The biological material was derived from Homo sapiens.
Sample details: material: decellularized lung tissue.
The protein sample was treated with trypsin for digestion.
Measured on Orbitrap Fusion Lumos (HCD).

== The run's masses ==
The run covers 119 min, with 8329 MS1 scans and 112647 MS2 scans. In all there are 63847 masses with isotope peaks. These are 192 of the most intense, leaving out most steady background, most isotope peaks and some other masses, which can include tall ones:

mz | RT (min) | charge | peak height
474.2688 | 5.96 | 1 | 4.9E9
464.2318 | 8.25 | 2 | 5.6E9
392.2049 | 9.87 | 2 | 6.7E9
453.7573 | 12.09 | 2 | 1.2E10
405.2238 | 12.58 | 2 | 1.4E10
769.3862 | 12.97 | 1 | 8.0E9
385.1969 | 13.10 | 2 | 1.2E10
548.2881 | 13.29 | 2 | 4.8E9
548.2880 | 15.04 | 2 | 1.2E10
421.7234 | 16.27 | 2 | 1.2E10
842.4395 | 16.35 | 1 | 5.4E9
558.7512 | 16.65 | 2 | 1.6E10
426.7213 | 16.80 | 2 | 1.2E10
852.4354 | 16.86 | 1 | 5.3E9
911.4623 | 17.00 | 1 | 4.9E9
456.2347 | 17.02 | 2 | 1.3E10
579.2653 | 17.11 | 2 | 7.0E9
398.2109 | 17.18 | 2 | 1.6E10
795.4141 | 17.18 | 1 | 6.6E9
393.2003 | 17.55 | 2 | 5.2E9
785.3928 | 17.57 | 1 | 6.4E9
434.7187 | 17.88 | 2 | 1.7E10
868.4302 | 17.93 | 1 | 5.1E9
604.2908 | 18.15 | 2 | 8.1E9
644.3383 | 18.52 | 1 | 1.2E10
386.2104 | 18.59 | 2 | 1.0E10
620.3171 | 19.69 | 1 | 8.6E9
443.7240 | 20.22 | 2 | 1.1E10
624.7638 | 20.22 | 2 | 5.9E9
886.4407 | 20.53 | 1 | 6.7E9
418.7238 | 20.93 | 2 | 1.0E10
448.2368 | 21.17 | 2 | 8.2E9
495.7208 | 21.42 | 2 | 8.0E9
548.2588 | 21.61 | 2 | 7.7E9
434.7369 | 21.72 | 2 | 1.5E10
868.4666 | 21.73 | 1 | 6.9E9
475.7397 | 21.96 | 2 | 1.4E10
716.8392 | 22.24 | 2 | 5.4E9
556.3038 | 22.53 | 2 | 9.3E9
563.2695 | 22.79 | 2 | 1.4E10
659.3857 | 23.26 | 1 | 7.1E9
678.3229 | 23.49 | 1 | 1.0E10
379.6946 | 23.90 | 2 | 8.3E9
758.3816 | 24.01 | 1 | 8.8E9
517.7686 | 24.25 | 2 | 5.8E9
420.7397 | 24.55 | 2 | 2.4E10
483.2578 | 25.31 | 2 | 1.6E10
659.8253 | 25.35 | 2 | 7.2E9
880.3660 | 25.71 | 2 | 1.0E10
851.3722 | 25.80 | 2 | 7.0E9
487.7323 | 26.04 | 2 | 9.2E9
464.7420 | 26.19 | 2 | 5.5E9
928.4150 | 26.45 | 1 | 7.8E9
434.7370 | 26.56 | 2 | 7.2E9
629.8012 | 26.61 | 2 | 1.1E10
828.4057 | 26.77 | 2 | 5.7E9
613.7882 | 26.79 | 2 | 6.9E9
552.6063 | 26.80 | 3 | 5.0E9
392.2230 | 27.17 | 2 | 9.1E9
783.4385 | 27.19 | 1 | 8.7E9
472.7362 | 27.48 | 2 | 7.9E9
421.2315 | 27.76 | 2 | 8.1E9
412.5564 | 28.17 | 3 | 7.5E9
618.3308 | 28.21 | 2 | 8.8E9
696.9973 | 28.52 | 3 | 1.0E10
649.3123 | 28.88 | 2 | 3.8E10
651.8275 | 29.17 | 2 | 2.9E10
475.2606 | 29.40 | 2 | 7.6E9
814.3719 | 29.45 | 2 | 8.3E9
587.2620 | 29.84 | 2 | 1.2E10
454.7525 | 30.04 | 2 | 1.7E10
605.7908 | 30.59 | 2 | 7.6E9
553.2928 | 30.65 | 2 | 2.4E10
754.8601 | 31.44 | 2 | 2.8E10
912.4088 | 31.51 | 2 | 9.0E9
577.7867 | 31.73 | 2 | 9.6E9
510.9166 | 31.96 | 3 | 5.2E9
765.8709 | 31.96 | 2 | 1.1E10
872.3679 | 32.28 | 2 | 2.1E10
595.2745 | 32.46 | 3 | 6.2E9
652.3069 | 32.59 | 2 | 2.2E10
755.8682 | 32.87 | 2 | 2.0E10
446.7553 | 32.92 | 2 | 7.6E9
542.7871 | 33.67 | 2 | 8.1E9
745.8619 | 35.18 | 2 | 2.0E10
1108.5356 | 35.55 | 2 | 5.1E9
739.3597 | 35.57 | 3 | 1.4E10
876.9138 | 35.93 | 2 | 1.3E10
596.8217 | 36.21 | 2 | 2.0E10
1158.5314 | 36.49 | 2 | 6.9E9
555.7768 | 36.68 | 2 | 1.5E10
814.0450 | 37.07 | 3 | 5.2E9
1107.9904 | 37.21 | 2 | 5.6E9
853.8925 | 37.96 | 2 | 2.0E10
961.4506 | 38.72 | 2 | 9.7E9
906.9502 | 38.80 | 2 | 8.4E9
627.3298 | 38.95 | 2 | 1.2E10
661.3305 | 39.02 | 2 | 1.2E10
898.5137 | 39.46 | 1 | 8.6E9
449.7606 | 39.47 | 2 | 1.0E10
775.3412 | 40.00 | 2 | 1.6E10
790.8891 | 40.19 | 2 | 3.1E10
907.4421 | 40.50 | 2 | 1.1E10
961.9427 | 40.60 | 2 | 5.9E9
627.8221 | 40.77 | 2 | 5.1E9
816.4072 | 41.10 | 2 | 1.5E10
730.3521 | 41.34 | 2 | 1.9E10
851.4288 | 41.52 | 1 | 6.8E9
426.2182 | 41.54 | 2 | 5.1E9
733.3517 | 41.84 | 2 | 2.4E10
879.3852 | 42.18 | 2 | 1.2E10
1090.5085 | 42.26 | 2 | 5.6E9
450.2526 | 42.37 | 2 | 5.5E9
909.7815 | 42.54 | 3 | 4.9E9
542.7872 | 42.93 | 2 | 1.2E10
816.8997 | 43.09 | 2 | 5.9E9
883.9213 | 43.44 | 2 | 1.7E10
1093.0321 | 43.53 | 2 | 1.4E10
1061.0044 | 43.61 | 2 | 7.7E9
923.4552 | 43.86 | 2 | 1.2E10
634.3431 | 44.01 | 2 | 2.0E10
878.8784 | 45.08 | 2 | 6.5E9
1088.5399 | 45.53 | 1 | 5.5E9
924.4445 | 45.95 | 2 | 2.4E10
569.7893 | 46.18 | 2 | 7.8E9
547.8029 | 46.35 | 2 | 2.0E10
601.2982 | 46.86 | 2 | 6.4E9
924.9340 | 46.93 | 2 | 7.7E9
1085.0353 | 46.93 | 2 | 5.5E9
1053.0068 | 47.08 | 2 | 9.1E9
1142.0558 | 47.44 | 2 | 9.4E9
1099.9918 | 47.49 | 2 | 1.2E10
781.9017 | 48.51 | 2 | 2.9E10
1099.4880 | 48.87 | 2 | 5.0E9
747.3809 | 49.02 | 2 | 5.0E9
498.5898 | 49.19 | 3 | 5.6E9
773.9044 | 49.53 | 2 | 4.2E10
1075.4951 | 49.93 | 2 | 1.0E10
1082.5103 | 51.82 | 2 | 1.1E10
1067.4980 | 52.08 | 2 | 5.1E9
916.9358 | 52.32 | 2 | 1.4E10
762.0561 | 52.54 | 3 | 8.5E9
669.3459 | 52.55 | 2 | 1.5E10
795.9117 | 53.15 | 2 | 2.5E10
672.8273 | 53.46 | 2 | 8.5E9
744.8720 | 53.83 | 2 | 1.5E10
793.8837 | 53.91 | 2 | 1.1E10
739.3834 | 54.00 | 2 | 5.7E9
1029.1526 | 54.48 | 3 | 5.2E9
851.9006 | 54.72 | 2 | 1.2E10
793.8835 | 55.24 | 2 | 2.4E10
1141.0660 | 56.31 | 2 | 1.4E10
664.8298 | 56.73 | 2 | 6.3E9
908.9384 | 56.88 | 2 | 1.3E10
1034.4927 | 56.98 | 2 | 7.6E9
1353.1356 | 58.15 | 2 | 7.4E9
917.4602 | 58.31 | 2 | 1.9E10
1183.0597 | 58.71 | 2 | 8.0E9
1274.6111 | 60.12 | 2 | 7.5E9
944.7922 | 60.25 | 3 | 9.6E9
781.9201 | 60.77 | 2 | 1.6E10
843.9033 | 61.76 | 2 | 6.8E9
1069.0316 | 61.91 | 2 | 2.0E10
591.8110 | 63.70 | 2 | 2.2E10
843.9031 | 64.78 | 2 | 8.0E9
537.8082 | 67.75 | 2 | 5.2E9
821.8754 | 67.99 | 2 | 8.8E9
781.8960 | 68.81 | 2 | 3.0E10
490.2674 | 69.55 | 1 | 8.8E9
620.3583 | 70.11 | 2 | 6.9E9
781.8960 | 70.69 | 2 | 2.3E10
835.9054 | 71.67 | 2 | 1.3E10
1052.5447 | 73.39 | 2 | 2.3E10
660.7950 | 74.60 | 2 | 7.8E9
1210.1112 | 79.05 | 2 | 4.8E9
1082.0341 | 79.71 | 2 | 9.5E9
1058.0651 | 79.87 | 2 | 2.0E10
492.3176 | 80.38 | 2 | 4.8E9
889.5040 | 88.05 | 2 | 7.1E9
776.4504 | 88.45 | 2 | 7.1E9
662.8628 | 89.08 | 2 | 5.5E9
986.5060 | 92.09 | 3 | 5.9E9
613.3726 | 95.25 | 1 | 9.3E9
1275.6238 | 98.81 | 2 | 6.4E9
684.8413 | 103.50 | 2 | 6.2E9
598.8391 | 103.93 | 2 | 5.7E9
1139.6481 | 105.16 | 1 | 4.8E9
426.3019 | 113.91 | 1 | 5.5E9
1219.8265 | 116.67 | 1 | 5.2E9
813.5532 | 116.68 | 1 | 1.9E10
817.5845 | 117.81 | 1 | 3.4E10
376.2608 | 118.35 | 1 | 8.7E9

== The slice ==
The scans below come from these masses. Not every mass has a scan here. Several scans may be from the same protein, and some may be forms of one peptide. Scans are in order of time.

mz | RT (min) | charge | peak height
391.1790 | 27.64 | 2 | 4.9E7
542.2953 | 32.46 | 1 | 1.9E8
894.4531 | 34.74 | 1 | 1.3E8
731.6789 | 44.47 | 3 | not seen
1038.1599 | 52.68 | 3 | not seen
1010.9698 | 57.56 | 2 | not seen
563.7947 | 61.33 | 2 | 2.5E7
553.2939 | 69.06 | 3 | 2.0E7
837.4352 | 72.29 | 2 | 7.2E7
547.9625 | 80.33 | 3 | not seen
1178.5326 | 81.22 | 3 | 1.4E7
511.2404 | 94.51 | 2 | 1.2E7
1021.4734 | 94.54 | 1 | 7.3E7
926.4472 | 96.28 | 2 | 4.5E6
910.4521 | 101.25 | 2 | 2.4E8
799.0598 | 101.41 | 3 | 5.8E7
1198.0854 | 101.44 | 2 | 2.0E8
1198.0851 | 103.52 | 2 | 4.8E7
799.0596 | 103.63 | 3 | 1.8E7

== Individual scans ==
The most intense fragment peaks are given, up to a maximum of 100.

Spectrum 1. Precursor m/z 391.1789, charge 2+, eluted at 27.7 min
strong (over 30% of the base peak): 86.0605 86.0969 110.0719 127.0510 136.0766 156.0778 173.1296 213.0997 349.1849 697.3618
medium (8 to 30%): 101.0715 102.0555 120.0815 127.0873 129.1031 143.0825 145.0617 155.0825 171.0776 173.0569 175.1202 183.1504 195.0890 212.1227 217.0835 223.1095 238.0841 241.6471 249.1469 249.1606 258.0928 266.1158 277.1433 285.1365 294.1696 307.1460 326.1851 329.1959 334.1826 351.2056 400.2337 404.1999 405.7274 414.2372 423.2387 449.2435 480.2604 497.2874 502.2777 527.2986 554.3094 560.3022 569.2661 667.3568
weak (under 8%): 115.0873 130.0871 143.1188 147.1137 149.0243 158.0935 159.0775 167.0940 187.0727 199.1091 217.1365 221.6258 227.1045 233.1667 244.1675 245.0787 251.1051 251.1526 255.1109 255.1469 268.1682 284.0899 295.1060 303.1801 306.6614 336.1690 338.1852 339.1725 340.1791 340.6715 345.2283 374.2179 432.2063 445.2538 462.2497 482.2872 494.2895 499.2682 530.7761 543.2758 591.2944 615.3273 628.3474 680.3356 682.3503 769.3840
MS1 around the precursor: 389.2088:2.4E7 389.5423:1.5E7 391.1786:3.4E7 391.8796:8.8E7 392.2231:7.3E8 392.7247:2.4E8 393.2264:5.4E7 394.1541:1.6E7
Ranked matches:
1) GDEGPIGH | firm, 99%
Labelled peaks:
156.08  y1+ +H
213.10  y2+ +G
326.19  y3+ +I
423.24  y4+ +P
212.12  y4++
480.26  y5+ +G
173.06  b2+ +GD
569.27  b6+
195.09  y2-H2O+
591.29  y6-H2O+
284.09  b3-H2O+
145.06  a2+
268.17  int(GPI)
86.10  Imm-L/I
102.06  Imm-E
110.07  Imm-H

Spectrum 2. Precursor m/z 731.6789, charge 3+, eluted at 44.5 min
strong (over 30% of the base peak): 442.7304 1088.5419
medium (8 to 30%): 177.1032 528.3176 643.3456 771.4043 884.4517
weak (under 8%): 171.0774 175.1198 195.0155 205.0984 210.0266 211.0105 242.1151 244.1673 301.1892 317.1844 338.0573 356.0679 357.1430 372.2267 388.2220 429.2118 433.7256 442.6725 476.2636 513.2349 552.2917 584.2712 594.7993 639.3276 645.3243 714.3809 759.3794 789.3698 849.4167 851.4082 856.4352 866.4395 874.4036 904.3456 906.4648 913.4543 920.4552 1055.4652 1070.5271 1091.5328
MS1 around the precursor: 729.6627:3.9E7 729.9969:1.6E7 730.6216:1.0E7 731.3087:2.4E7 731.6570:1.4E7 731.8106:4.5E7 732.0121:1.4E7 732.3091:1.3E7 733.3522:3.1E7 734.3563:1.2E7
Ranked matches:
1) RGPP(+15.99)GAP(+15.99)GEM(+15.99)GPQGPPGEPGFR | speculative, 35%
2) other | fair, 65%
Labelled peaks:
175.12  y1+ +R
476.26  y4+ +PGF
759.38  y7+ +PGE
856.44  y8+ +P
913.45  y9+ +G
552.29  b6+
851.41  b9+ +P(+15.99)GE
1055.47  b11+ +M(+15.99)G

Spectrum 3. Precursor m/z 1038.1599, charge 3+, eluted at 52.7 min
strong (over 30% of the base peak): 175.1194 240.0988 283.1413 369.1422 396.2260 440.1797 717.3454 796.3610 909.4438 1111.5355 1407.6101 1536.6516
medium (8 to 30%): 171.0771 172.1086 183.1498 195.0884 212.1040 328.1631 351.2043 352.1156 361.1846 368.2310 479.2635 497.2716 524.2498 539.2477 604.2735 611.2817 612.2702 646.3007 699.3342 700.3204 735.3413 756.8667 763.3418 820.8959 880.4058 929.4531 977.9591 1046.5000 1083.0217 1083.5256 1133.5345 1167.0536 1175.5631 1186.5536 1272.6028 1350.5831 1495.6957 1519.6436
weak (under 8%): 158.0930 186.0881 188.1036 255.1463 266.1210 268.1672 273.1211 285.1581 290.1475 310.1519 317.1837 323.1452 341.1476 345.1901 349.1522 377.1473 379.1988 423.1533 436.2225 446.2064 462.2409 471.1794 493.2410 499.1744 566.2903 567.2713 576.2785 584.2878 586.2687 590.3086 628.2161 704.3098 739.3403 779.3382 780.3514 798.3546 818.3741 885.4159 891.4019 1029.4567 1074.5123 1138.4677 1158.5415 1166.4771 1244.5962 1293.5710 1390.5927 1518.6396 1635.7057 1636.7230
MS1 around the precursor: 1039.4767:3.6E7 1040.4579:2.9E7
Ranked matches:
1) GDEGPIGHQGPIGQEGAP(+15.99)GRP(+15.99)GSP(+15.99)GLP(+15.99)GMP(+15.99)GR | speculative, 35%
2) other | fair, 65%
Labelled peaks:
175.12  y1+ +R
345.19  y3+ +P(+15.99)G
646.30  y6+ +P(+15.99)GM
929.45  y9+ +P(+15.99)GL
1186.55  y12+ +P(+15.99)GS
756.87  y15++ +P(+15.99)GR
820.90  y17++ +GA
885.42  y18++ +E
977.96  y20++ +GQ
1083.02  y22++ +PI
1111.54  y23++ +G
1175.56  y24++ +Q
1272.60  y26++ +GH
763.34  b8+
891.40  b9+ +Q
446.21  b9++
1158.54  b12+ +GPI
158.09  y1-NH3+
328.16  y3-NH3+
1495.70  y15-NH3+
1074.51  y22-NH3++
1167.05  y24-NH3++
735.34  a8+
268.17  int(GPI)
283.14  int(QGP)
323.15  int(GHQ)
396.23  int(QGPI)
590.31  int(PIGHQG)
1083.53  y22++ iso1

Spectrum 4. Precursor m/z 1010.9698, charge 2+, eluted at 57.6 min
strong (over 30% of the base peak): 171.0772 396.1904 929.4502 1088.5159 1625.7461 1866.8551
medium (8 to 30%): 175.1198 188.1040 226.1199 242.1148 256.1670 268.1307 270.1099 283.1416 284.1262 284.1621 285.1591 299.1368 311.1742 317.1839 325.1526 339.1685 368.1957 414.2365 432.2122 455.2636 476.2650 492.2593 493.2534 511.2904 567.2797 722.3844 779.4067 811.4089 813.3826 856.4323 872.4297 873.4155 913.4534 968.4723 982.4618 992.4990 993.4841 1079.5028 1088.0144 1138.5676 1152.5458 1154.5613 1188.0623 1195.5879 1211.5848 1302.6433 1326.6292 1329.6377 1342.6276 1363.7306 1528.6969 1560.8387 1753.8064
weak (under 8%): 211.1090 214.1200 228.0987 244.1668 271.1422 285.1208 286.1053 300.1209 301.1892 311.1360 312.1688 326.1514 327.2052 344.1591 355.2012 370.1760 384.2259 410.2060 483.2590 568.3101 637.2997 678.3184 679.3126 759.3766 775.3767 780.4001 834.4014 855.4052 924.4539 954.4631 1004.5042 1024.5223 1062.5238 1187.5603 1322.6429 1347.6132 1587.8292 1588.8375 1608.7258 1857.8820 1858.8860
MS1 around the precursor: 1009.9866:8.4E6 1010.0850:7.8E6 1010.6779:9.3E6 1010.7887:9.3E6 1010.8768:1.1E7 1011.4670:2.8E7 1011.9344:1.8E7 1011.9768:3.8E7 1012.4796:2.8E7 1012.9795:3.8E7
Ranked matches:
1) GPP(+15.99)GAPGEMGPQGPPGEP(+15.99)GFR | tentative, 50%
2) GPP(+15.99)GAPGEMGPQGPP(+15.99)GEPGFR | speculative, 10%
3) GP(+15.99)PGAPGEMGPQGPPGEP(+15.99)GFR | speculative, 10%
4) other | speculative, 30%
The site of the modification is ambiguous.
Labelled peaks, assuming the first:
175.12  y1+ +R
492.26  y4+ +P(+15.99)GF
678.32  y6+ +GE
775.38  y7+ +P
872.43  y8+ +P
929.45  y9+ +G
1154.56  y11+ +PQ
1211.58  y12+ +G
1342.63  y13+ +M
1528.70  y15+ +GE
1625.75  y16+ +P
813.38  y16++
1753.81  y18+ +GA
1866.86  y19+ +P(+15.99)
982.46  y20++ +P
268.13  b3+ +GPP(+15.99)
325.15  b4+ +G
396.19  b5+ +A
679.31  b8+ +PGE
855.41  y8-NH3+
1608.73  y16-NH3+
368.20  a5+
226.12  int(GAP)
242.11  int(P(+15.99)GA)
283.14  int(GPQ)
284.13  int(PGE)
300.12  int(GEP(+15.99))
339.17  int(PP(+15.99)GA)

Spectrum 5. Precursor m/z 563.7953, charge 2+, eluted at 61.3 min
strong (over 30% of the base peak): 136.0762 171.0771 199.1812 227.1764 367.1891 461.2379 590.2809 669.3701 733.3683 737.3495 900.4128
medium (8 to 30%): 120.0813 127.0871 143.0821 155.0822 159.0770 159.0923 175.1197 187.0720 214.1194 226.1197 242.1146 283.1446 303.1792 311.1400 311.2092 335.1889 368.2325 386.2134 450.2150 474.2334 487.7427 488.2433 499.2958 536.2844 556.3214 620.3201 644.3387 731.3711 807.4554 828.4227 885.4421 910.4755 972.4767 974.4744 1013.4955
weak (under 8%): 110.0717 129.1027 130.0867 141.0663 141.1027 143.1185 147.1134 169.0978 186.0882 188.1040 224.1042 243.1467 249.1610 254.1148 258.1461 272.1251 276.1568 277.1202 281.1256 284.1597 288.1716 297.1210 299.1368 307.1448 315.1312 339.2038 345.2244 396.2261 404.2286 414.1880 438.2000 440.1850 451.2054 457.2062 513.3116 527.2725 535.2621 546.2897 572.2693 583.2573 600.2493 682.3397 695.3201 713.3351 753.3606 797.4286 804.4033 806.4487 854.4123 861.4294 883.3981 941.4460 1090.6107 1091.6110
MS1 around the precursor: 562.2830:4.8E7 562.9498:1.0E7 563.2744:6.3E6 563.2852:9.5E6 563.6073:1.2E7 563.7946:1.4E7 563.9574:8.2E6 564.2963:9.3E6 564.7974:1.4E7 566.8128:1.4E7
Ranked matches:
1) LLYFEGQEK | firm, 99%
Labelled peaks:
147.11  y1+ +K
276.16  y2+ +E
461.24  y4+ +GQ
590.28  y5+ +E
737.35  y6+ +F
900.41  y7+ +Y
1013.50  y8+ +L
227.18  b2+ +LL
129.10  y1-H2O+
130.09  y1-NH3+
258.15  y2-H2O+
572.27  y5-H2O+
199.18  a2+
297.12  int(EGQ-H2O)
315.13  int(EGQ)
440.19  int(YFE)
120.08  Imm-F
136.08  Imm-Y

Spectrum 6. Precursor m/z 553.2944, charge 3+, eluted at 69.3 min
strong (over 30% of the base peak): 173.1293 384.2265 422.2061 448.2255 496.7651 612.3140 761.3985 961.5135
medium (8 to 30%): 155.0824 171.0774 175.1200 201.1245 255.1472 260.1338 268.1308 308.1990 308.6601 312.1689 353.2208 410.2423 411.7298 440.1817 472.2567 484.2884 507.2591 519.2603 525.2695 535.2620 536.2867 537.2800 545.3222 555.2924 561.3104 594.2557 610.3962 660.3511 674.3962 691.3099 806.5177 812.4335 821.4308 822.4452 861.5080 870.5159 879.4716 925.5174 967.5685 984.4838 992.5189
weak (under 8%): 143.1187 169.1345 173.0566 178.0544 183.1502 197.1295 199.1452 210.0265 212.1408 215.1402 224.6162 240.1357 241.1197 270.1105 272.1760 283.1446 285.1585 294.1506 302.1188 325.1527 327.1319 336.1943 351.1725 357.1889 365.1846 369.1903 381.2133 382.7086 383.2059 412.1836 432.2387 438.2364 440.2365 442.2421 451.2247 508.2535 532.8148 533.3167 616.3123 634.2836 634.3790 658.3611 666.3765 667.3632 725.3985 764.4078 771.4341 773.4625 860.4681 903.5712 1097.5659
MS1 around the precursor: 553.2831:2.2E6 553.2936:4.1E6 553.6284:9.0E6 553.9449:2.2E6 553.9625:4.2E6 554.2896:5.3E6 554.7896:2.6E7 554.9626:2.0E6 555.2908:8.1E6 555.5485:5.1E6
Ranked matches:
1) GDPGPP(+15.99)GPPPVILPGM(+15.99)K | tentative, 55%
2) GDPGP(+15.99)PGPPPVILPGM(+15.99)K | speculative, 10%
3) GDPGPP(+15.99)GPPPVILP(+15.99)GMK | speculative, 5%
4) other | speculative, 30%
The site of the modification is ambiguous.
Labelled peaks, assuming the first:
294.15  y2+ +M(+15.99)K
351.17  y3+ +G
448.23  y4+ +P
224.62  y4++
561.31  y5+ +L
674.40  y6+ +I
773.46  y7+ +V
870.52  y8+ +P
967.57  y9+ +P
484.29  y9++
532.81  y10++ +P
666.38  y13++ +PP(+15.99)G
173.06  b2+ +GD
270.11  b3+ +P
327.13  b4+ +G
594.26  b7+ +PP(+15.99)G
691.31  b8+ +P
984.48  b11+ +PPV
1097.57  b12+ +I
384.23  y4-CH4SO+
610.40  y6-CH4SO+
806.52  y8-CH4SO+
903.57  y9-CH4SO+
634.38  y13-CH4SO++
268.13  int(GPP(+15.99))
302.12  int(PGM(+15.99))
325.15  int(GPP(+15.99)G)
365.18  int(PGPP(+15.99))
422.21  int(PGPP(+15.99)G)
519.26  int(PGPP(+15.99)GP)
533.32  y10++ iso1

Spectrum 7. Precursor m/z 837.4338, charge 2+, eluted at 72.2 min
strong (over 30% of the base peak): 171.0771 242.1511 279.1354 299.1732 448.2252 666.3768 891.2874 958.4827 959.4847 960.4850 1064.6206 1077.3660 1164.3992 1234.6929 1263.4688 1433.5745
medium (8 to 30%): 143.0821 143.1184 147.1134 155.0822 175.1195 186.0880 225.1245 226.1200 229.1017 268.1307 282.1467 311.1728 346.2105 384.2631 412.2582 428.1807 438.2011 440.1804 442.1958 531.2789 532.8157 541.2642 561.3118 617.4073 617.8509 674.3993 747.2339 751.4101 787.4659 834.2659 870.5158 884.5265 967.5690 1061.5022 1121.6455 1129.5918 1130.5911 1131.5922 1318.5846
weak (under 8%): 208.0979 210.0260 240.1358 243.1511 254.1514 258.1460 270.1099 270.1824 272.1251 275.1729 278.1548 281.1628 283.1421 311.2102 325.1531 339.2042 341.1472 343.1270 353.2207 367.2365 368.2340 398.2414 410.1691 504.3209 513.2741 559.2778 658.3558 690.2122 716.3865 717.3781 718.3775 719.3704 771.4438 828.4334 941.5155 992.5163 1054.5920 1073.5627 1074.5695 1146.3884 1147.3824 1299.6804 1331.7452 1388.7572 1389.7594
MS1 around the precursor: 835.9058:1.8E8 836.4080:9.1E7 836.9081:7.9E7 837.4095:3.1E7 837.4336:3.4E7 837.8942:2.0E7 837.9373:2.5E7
Ranked matches:
1) GDP(+15.99)GPP(+15.99)GPPPVILP(+15.99)GMK | fair, 70%
2) other | speculative, 30%
Labelled peaks:
147.11  y1+ +K
278.15  y2+ +M
448.23  y4+ +P(+15.99)G
561.31  y5+ +L
674.40  y6+ +I
870.52  y8+ +PV
967.57  y9+ +P
1064.62  y10+ +P
532.82  y10++
1121.65  y11+ +G
1234.69  y12+ +P(+15.99)
617.85  y12++
1331.75  y13+ +P
666.38  y13++
1388.76  y14+ +G
751.41  y15++ +P(+15.99)
343.13  b4+
440.18  b5+ +P
828.43  prec-H2O++
268.13  int(P(+15.99)GP)
325.15  int(GPP(+15.99)G)
438.20  int(P(+15.99)GPP(+15.99)G)
504.32  int(PPPVI)
617.41  int(PPPVIL)
1389.76  y14+ iso1

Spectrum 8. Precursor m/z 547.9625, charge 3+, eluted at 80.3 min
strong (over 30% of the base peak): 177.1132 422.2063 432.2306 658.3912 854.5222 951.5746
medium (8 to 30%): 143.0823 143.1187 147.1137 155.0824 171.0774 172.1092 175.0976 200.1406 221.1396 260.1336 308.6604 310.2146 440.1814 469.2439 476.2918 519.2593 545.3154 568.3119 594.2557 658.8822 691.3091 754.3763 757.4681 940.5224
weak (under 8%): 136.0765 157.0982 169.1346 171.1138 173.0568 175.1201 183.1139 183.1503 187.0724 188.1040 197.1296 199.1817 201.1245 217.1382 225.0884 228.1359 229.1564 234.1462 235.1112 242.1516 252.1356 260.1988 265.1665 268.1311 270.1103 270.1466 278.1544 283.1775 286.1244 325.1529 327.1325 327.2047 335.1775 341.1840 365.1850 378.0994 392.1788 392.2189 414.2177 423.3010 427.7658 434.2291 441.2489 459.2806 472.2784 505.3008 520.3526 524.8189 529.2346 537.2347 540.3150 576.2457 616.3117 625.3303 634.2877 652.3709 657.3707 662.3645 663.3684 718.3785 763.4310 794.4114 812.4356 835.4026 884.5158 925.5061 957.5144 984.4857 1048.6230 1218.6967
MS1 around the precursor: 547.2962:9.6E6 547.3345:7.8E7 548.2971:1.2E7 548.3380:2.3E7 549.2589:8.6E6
Ranked matches:
1) GDPGPP(+15.99)GPPPVILPGMK | fair, 70%
2) other | speculative, 30%
Labelled peaks:
147.11  y1+ +K
278.15  y2+ +M
335.18  y3+ +G
432.23  y4+ +P
545.32  y5+ +L
757.47  y7+ +VI
854.52  y8+ +P
427.77  y8++
951.57  y9+ +P
476.29  y9++
1048.62  y10+ +P
524.82  y10++
1218.70  y12+ +P(+15.99)G
173.06  b2+ +GD
270.11  b3+ +P
327.13  b4+ +G
537.23  b6+ +PP(+15.99)
594.26  b7+ +G
691.31  b8+ +P
984.49  b11+ +PPV
414.22  y4-H2O+
576.25  b7-H2O+
252.14  int(PGP)
268.13  int(GPP(+15.99))
286.12  int(PGM)
310.21  int(PVI)
325.15  int(GPP(+15.99)G)
365.19  int(PGPP(+15.99))
422.21  int(PGPP(+15.99)G)
423.30  int(PVIL)
519.26  int(PGPP(+15.99)GP)
520.35  int(PPVIL)

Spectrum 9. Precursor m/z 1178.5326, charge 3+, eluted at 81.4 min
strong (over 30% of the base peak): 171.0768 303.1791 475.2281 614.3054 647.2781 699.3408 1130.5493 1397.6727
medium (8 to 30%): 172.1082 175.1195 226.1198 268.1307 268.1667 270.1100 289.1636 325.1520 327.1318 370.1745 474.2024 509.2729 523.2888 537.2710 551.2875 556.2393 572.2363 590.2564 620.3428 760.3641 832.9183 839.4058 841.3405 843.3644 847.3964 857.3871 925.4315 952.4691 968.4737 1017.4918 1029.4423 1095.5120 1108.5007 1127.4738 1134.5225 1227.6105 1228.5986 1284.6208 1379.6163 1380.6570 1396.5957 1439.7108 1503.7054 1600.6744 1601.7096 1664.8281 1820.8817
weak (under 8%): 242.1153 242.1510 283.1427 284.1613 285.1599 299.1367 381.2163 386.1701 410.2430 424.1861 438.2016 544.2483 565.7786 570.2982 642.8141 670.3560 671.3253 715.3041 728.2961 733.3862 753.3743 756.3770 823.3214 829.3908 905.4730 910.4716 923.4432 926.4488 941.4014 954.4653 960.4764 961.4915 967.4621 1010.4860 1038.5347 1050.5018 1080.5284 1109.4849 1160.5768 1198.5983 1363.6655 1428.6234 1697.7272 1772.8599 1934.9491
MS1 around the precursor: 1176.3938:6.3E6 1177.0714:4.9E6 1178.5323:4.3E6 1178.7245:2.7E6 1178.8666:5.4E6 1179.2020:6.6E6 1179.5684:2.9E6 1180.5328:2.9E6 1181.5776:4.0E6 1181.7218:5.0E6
Ranked matches:
1) GDPGFP(+15.99)GAQGEP(+15.99)GSQGEPGDPGLP(+15.99)GPP(+15.99)GLSIGDGDQR | fair, 70%
2) other | speculative, 30%
Labelled peaks:
175.12  y1+ +R
303.18  y2+ +Q
475.23  y4+ +GD
590.26  y5+ +D
647.28  y6+ +G
760.36  y7+ +I
847.40  y8+ +S
960.48  y9+ +L
1017.49  y10+ +G
1130.55  y11+ +P(+15.99)
565.78  y11++
1227.61  y12+ +P
614.31  y12++
1284.62  y13+ +G
642.81  y13++
1397.67  y14+ +P(+15.99)
699.34  y14++
1664.83  y17+ +PGL
832.92  y17++
967.46  y20++ +PGD
270.11  b3+ +GDP
327.13  b4+ +G
474.20  b5+ +F
715.30  b8+ +P(+15.99)GA
843.36  b9+ +Q
1029.44  b11+ +GE
1600.67  b17+
1697.73  b18+ +P
829.39  y8-H2O+
1380.66  y14-NH3+
1396.60  b15-H2O+
242.12  a3+
299.14  a4+
171.08  int(P(+15.99)G)
268.13  int(P(+15.99)GP)
268.17  int(PGL)
284.16  int(GLP(+15.99))
325.15  int(GPP(+15.99)G)
370.17  int(P(+15.99)GAQ)
381.22  int(PGLP(+15.99))
386.17  int(AQGE)
424.19  int(PGDPG)
438.20  int(P(+15.99)GPP(+15.99)G)
537.27  int(PGDPGL)
551.29  int(P(+15.99)GPP(+15.99)GL)
556.24  int(P(+15.99)GAQGE)
572.24  int(P(+15.99)GSQGE)

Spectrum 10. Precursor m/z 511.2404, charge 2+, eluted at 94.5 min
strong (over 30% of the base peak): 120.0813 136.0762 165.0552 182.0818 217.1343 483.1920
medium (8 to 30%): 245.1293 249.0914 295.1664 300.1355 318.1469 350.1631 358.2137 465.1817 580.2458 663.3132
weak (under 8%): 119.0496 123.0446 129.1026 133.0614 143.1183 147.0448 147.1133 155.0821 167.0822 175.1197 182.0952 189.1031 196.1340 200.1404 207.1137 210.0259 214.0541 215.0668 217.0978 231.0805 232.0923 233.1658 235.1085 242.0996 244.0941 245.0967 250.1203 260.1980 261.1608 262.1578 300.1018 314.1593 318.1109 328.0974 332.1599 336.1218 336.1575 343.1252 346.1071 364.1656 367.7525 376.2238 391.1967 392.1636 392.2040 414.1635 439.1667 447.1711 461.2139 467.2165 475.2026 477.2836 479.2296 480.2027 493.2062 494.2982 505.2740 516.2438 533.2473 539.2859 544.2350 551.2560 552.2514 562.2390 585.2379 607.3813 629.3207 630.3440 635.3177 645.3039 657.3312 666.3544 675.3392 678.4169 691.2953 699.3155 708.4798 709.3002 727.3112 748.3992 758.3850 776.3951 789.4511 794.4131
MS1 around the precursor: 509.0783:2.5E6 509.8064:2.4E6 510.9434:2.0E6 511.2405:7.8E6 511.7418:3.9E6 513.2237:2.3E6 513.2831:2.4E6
Ranked matches:
1) FSTM(+15.99)PFLY | good, 95%
2) FSTM(+15.99)PFIY | speculative, 5%
The I/L forms fit the peaks equally well.
Labelled peaks, assuming the first:
182.08  y1+ +Y
295.17  y2+ +L
539.29  y4+ +PF
235.11  b2+ +FS
336.16  b3+ +T
483.19  b4+ +M(+15.99)
580.25  b5+ +P
727.31  b6+ +F
217.10  b2-H2O+
318.15  b3-H2O+
465.18  b4-H2O+
516.24  b5-CH4SO+
562.24  b5-H2O+
663.31  b6-CH4SO+
709.30  b6-H2O+
776.40  b7-CH4SO+
207.11  a2+
552.25  a5+
699.32  a6+
217.13  int(PF-CO)
231.08  int(TM(+15.99)-H2O)
233.17  int(FL-CO)
245.10  int(M(+15.99)P)
245.13  int(PF)
249.09  int(TM(+15.99))
261.16  int(FL)
318.11  int(STM(+15.99)-H2O)
336.12  int(STM(+15.99))
358.21  int(PFL)
392.16  int(M(+15.99)PF)
120.08  Imm-F
136.08  Imm-Y

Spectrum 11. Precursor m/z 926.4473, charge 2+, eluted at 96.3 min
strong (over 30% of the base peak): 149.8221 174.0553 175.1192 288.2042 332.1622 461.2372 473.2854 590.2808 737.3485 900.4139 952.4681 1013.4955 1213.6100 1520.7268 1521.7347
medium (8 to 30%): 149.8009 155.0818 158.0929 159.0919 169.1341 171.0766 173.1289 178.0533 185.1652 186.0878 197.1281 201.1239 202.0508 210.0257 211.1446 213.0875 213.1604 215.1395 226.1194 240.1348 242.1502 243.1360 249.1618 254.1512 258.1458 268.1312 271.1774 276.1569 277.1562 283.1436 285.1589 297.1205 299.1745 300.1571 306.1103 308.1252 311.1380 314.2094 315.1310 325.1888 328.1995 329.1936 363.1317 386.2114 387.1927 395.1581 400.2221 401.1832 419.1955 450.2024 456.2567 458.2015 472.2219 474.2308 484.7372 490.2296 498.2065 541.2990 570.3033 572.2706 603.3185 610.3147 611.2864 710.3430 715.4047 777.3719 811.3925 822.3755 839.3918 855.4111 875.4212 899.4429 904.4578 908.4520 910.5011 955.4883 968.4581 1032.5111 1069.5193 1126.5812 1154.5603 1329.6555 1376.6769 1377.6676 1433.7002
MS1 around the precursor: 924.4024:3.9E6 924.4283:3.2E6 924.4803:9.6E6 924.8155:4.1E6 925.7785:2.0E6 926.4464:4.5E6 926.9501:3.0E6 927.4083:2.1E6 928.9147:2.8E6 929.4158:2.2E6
Compared with scan 5, the neutral mass is about 725.30 Da heavier. Shared peaks include that scan's y2+, y4+, y5+, y6+, y7+ and y8+.
Ranked matches:
1) LW(+31.99)SGYSLLYFEGQEK | good, 90%
Labelled peaks:
276.16  y2+ +EK
461.24  y4+ +GQ
590.28  y5+ +E
737.35  y6+ +F
900.41  y7+ +Y
1013.50  y8+ +L
1126.58  y9+ +L
1213.61  y10+ +S
1376.68  y11+ +Y
1433.70  y12+ +G
1520.73  y13+ +S
332.16  b2+ +LW(+31.99)
419.20  b3+ +S
839.39  b7+
258.15  y2-H2O+
387.19  y3-NH3+
572.27  y5-H2O+
401.18  b3-H2O+
458.20  b4-H2O+
297.12  int(EGQ-H2O)
308.13  int(SGY)
314.21  int(SLL)
315.13  int(EGQ)
363.13  int(W(+31.99)SG)
395.16  int(SGYS)
159.09  Imm-W
1521.73  y13+ iso1

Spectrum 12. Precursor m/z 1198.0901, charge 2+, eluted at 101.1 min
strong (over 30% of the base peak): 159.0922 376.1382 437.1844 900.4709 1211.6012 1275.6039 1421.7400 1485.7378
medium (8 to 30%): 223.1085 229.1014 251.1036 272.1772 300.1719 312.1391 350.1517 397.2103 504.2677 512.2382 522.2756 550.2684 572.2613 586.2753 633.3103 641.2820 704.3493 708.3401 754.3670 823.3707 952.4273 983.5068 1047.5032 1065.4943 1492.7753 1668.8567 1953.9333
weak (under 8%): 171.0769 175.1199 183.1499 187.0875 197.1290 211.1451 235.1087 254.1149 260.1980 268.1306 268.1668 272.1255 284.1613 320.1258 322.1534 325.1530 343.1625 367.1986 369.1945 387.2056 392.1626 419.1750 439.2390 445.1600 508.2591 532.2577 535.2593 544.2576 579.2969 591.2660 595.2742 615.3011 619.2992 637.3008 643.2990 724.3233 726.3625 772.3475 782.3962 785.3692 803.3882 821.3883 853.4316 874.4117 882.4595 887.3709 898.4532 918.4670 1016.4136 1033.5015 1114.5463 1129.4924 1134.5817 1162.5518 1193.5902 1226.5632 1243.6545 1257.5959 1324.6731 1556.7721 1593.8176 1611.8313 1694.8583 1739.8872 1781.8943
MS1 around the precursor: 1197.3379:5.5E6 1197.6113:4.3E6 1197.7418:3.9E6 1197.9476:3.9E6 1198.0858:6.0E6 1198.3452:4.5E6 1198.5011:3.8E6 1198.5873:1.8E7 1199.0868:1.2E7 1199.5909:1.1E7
Ranked matches:
1) SYWLSTTAPLPMM(+15.99)PVAEDEIK | fair, 65%
2) SYWLSTTAPLP(+15.99)MMPVAEDEIK | speculative, 30%
The site of the modification is ambiguous.
Labelled peaks, assuming the first:
260.20  y2+ +IK
504.27  y4+ +DE
633.31  y5+ +E
704.35  y6+ +A
900.47  y8+ +PV
1047.50  y9+ +M(+15.99)
1275.60  y11+ +PM
1485.74  y13+ +PL
1556.77  y14+ +A
251.10  b2+ +SY
437.18  b3+ +W
550.27  b4+ +L
637.30  b5+ +S
615.30  y5-H2O+
882.46  y8-H2O+
983.51  y9-CH4SO+
1114.55  y10-CH4SO+
1211.60  y11-CH4SO+
1257.60  y11-H2O+
1421.74  y13-CH4SO+
1492.78  y14-CH4SO+
1593.82  y15-CH4SO+
419.18  b3-H2O+
532.26  b4-H2O+
821.39  b7-H2O+
223.11  a2+
522.28  a4+
268.17  int(PVA)
369.19  int(WLS-H2O)
376.14  int(PMM(+15.99))
387.21  int(WLS)
397.21  int(PVAE)
439.24  int(PLPM)
445.16  int(AEDE)
512.24  int(PVAED)
572.26  int(PMM(+15.99)PV)
586.28  int(PLPMM(+15.99))
641.28  int(PVAEDE)
643.30  int(PMM(+15.99)PVA)
159.09  Imm-W

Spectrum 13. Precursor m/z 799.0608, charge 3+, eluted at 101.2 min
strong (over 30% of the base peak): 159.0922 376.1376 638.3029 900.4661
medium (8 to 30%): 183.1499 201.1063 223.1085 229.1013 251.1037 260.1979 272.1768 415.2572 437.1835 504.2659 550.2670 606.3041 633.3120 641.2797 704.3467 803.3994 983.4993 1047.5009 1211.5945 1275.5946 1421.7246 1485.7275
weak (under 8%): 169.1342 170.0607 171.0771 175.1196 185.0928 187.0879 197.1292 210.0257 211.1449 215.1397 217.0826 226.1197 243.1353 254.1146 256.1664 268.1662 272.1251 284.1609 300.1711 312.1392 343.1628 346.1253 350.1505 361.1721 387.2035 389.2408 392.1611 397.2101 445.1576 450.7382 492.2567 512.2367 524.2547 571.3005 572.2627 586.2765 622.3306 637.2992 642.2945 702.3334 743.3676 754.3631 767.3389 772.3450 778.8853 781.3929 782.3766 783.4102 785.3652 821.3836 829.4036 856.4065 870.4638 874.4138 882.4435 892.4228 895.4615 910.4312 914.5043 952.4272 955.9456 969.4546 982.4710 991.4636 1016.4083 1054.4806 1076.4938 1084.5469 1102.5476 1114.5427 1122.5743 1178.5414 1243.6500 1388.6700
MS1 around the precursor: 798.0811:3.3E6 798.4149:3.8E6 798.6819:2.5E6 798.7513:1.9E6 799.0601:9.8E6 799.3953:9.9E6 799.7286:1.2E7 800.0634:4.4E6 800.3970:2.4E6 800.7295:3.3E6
Ranked matches:
1) SYWLSTTAPLPMM(+15.99)PVAEDEIK | firm, 99%
Labelled peaks:
260.20  y2+ +IK
389.24  y3+ +E
504.27  y4+ +D
633.31  y5+ +E
704.35  y6+ +A
900.47  y8+ +PV
450.74  y8++
1047.50  y9+ +M(+15.99)
524.25  y9++
1178.54  y10+ +M
1275.59  y11+ +P
638.30  y11++
1388.67  y12+ +L
1485.73  y13+ +P
743.37  y13++
778.89  y14++ +A
829.40  y15++ +T
251.10  b2+ +SY
437.18  b3+ +W
550.27  b4+ +L
637.30  b5+ +S
910.43  b8+ +TTA
882.44  y8-H2O+
983.50  y9-CH4SO+
492.26  y9-CH4SO++
1114.54  y10-CH4SO+
1211.59  y11-CH4SO+
606.30  y11-CH4SO++
1421.72  y13-CH4SO+
821.38  b7-H2O+
892.42  b8-H2O+
1102.55  b10-H2O+
223.11  a2+
169.13  int(PV-CO)
183.15  int(PL-CO)
197.13  int(PV)
201.11  int(PM-CO)
211.14  int(PL)
215.14  int(EI-CO)
229.10  int(PM)
243.14  int(EI)
268.17  int(PVA)
272.18  int(WL-CO)
300.17  int(WL)
350.15  int(YW)
361.17  int(STTA)
376.14  int(PMM(+15.99))
387.20  int(WLS)
397.21  int(PVAE)
445.16  int(AEDE)
512.24  int(PVAED)
586.28  int(PLPMM(+15.99))
641.28  int(PVAEDE)
159.09  Imm-W

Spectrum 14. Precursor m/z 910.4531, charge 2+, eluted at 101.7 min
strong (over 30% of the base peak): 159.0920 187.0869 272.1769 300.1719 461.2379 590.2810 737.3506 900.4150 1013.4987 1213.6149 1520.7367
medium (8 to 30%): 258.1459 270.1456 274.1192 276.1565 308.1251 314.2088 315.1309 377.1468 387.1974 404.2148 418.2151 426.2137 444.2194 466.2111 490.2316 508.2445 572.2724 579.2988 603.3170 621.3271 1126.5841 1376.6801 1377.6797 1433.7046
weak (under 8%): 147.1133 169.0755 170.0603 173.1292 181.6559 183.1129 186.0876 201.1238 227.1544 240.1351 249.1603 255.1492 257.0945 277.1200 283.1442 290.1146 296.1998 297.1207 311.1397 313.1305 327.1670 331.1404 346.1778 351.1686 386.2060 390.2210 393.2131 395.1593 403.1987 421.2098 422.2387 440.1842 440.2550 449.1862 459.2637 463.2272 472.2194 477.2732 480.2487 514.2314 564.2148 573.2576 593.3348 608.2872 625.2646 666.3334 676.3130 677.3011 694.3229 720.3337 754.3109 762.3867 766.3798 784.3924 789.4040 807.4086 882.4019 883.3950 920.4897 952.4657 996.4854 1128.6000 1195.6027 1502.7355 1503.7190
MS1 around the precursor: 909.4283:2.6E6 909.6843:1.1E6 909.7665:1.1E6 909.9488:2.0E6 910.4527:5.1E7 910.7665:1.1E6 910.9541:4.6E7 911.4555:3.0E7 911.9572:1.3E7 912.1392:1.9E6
Relative to scan 11, the neutral mass is about 31.99 Da lighter. The peaks in common include that scan's y6+, y7+, y8+, y9+, y10+, y11+, y12+ and y13+. Shifted by that mass: that scan's b2+ to 300.17, b7+ to 807.41.
Ranked matches:
1) LWSGYSLLYFEGQEK | firm, 98%
Labelled peaks:
147.11  y1+ +K
276.16  y2+ +E
404.21  y3+ +Q
461.24  y4+ +G
590.28  y5+ +E
737.35  y6+ +F
900.42  y7+ +Y
1013.50  y8+ +L
1126.58  y9+ +L
1213.61  y10+ +S
1376.68  y11+ +Y
1433.70  y12+ +G
1520.74  y13+ +S
300.17  b2+ +LW
694.32  b6+
807.41  b7+ +L
920.49  b8+ +L
258.15  y2-H2O+
386.21  y3-H2O+
572.27  y5-H2O+
573.26  y5-NH3+
882.40  y7-H2O+
883.40  y7-NH3+
1195.60  y10-H2O+
1502.74  y13-H2O+
1503.72  y13-NH3+
426.21  b4-H2O+
676.31  b6-H2O+
789.40  b7-H2O+
272.18  a2+
173.13  int(SL-CO)
183.11  int(SL-H2O)
186.09  int(GQ)
201.12  int(SL)
274.12  int(WS)
277.12  int(FE)
283.14  int(YF-CO)
290.11  int(SGY-H2O)
296.20  int(SLL-H2O)
297.12  int(EGQ-H2O)
308.13  int(SGY)
311.14  int(YF)
313.13  int(WSG-H2O)
314.21  int(SLL)
315.13  int(EGQ)
331.14  int(WSG)
395.16  int(SGYS)
421.21  int(GYSL)
440.18  int(YFE)
477.27  int(YSLL)
159.09  Imm-W
1377.68  y11+ iso1

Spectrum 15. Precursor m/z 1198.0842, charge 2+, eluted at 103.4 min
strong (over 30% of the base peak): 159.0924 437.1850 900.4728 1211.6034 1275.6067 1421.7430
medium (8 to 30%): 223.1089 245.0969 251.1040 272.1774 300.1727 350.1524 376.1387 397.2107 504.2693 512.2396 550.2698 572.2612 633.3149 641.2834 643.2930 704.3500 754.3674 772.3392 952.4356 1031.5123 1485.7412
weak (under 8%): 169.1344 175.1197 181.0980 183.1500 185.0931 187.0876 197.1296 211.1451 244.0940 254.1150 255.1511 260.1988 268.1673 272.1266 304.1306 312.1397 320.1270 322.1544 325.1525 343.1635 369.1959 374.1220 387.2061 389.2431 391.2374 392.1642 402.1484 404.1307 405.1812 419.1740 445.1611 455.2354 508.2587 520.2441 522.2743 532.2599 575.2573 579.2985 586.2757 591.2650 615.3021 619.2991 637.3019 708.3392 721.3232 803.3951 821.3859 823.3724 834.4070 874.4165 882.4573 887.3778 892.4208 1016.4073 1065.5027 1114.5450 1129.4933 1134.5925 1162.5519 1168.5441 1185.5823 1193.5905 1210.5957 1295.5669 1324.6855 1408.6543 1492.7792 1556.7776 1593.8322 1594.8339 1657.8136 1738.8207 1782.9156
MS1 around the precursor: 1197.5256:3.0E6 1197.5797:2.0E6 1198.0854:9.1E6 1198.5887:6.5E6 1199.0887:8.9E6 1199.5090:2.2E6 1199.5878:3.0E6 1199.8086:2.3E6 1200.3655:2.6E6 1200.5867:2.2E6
Same neutral mass as scan 13, at another charge, but 2 min later. A modification may sit on another residue here, which would move the fragments between the two sites. Recurring here: that scan's y2+, y3+, y4+, y5+, y6+, y8+, y11+ and y13+.
Ranked matches:
1) SYWLSTTAPLP(+15.99)MMPVAEDEIK | good, 90%
2) SYWLSTTAPLPM(+15.99)MPVAEDEIK | speculative, 10%
The site of the modification is ambiguous.
Labelled peaks, assuming the first:
260.20  y2+ +IK
389.24  y3+ +E
504.27  y4+ +D
633.31  y5+ +E
704.35  y6+ +A
900.47  y8+ +PV
1031.51  y9+ +M
1162.55  y10+ +M
1275.61  y11+ +P(+15.99)
1485.74  y13+ +PL
1556.78  y14+ +A
1657.81  y15+ +T
251.10  b2+ +SY
437.19  b3+ +W
550.27  b4+ +L
637.30  b5+ +S
615.30  y5-H2O+
882.46  y8-H2O+
419.17  b3-H2O+
532.26  b4-H2O+
821.39  b7-H2O+
892.42  b8-H2O+
223.11  a2+
522.27  a4+
169.13  int(PV-CO)
183.15  int(PL-CO)
197.13  int(PV)
211.15  int(PL)
245.10  int(P(+15.99)M)
268.17  int(PVA)
272.18  int(WL-CO)
300.17  int(WL)
322.15  int(YW-CO)
350.15  int(YW)
369.20  int(WLS-H2O)
374.12  int(EDE)
376.14  int(P(+15.99)MM)
387.21  int(WLS)
397.21  int(PVAE)
445.16  int(AEDE)
455.24  int(PLP(+15.99)M)
512.24  int(PVAED)
572.26  int(P(+15.99)MMPV)
586.28  int(PLP(+15.99)MM)
641.28  int(PVAEDE)
159.09  Imm-W

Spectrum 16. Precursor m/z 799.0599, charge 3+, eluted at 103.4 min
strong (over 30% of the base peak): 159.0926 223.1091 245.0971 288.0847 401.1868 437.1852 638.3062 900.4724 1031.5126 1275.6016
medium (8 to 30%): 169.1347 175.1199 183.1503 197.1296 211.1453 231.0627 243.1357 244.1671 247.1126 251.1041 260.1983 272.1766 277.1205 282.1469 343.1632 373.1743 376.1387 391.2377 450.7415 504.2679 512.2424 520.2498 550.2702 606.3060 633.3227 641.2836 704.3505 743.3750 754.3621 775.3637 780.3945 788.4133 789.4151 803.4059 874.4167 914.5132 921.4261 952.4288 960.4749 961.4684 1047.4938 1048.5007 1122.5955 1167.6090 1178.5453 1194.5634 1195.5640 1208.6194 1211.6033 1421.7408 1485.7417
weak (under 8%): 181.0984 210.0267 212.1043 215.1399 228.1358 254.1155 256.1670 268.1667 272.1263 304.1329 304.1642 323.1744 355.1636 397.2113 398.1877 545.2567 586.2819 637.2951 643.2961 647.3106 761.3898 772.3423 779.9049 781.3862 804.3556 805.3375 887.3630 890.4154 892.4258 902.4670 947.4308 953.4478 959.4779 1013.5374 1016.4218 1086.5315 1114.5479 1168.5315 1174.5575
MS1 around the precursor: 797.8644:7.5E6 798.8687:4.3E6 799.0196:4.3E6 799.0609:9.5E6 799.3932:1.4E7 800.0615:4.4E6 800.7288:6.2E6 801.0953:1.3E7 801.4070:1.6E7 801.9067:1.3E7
The same precursor as scan 13, but 2 min later. A modification may sit on another residue here, which would move the fragments between the two sites. Shared peaks include scan 13's y6+, y8+, y8++, y10+, y11+, y11++, y13+ and y13++.
Ranked matches:
1) SYWLSTTAPLPM(+15.99)MPVAEDEIK | good, 85%
2) SYWLSTTAPLPMM(+15.99)PVAEDEIK | speculative, 5%
The site of the modification is ambiguous.
Labelled peaks, assuming the first:
260.20  y2+ +IK
504.27  y4+ +DE
704.35  y6+ +AE
900.47  y8+ +PV
450.74  y8++
1031.51  y9+ +M
1178.55  y10+ +M(+15.99)
1275.60  y11+ +P
638.31  y11++
1485.74  y13+ +PL
743.38  y13++
251.10  b2+ +SY
437.19  b3+ +W
550.27  b4+ +L
637.30  b5+ +S
1114.55  y10-CH4SO+
1211.60  y11-CH4SO+
606.31  y11-CH4SO++
1421.74  y13-CH4SO+
892.43  b8-H2O+
223.11  a2+
268.17  int(PVA)
376.14  int(PM(+15.99)M)
397.21  int(PVAE)
641.28  int(PVAEDE)
643.30  int(PM(+15.99)MPVA)
159.09  Imm-W

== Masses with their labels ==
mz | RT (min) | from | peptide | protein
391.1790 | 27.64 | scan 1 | GDEGPIGH | COL4A2
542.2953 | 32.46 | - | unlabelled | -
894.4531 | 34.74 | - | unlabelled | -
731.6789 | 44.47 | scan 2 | RGPP(+15.99)GAP(+15.99)GEM(+15.99)GPQGPPGEPGFR (only a guess) | COL4A2, if the peptide is right
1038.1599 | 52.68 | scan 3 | GDEGPIGHQGPIGQEGAP(+15.99)GRP(+15.99)GSP(+15.99)GLP(+15.99)GMP(+15.99)GR (only a guess) | COL4A2, if the peptide is right
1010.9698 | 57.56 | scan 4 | GPP(+15.99)GAPGEMGPQGPPGEP(+15.99)GFR (uncertain) | COL4A2, if the peptide is right
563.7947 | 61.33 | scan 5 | LLYFEGQEK | COL4A2
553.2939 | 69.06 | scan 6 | GDPGPP(+15.99)GPPPVILPGM(+15.99)K (uncertain) | COL4A2, if the peptide is right
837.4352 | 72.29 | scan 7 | GDP(+15.99)GPP(+15.99)GPPPVILP(+15.99)GMK (uncertain) | COL4A2, if the peptide is right
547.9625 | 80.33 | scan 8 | GDPGPP(+15.99)GPPPVILPGMK (uncertain) | COL4A2, if the peptide is right
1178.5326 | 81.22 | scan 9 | GDPGFP(+15.99)GAQGEP(+15.99)GSQGEPGDPGLP(+15.99)GPP(+15.99)GLSIGDGDQR (uncertain) | COL4A2, if the peptide is right
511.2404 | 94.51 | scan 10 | FSTM(+15.99)PFLY | COL4A2 (or a close relative)
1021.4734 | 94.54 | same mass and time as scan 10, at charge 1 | FSTM(+15.99)PFLY | COL4A2 (or a close relative)
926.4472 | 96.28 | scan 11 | LW(+31.99)SGYSLLYFEGQEK | COL4A2
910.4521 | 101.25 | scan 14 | LWSGYSLLYFEGQEK | COL4A2
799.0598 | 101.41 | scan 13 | SYWLSTTAPLPMM(+15.99)PVAEDEIK | COL4A2
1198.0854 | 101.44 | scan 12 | SYWLSTTAPLPMM(+15.99)PVAEDEIK (site uncertain) | COL4A2
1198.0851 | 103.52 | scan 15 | SYWLSTTAPLP(+15.99)MMPVAEDEIK (site uncertain) | COL4A2
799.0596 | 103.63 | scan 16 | SYWLSTTAPLPM(+15.99)MPVAEDEIK (site uncertain) | COL4A2

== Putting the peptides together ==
- Scans 1, 5, 10, 11, 12, 13, 14, 15 and 16: 5 peptides of Collagen alpha-2(IV) chain (COL4A2, P08572). These scans cover residues 1453-1460, 1511-1525, 1541-1548 and 1564-1584 of its 1712 residues. 1 of the peptides could also come from a close relative. Scans 2, 3, 4, 6, 7, 8 and 9 may belong here too.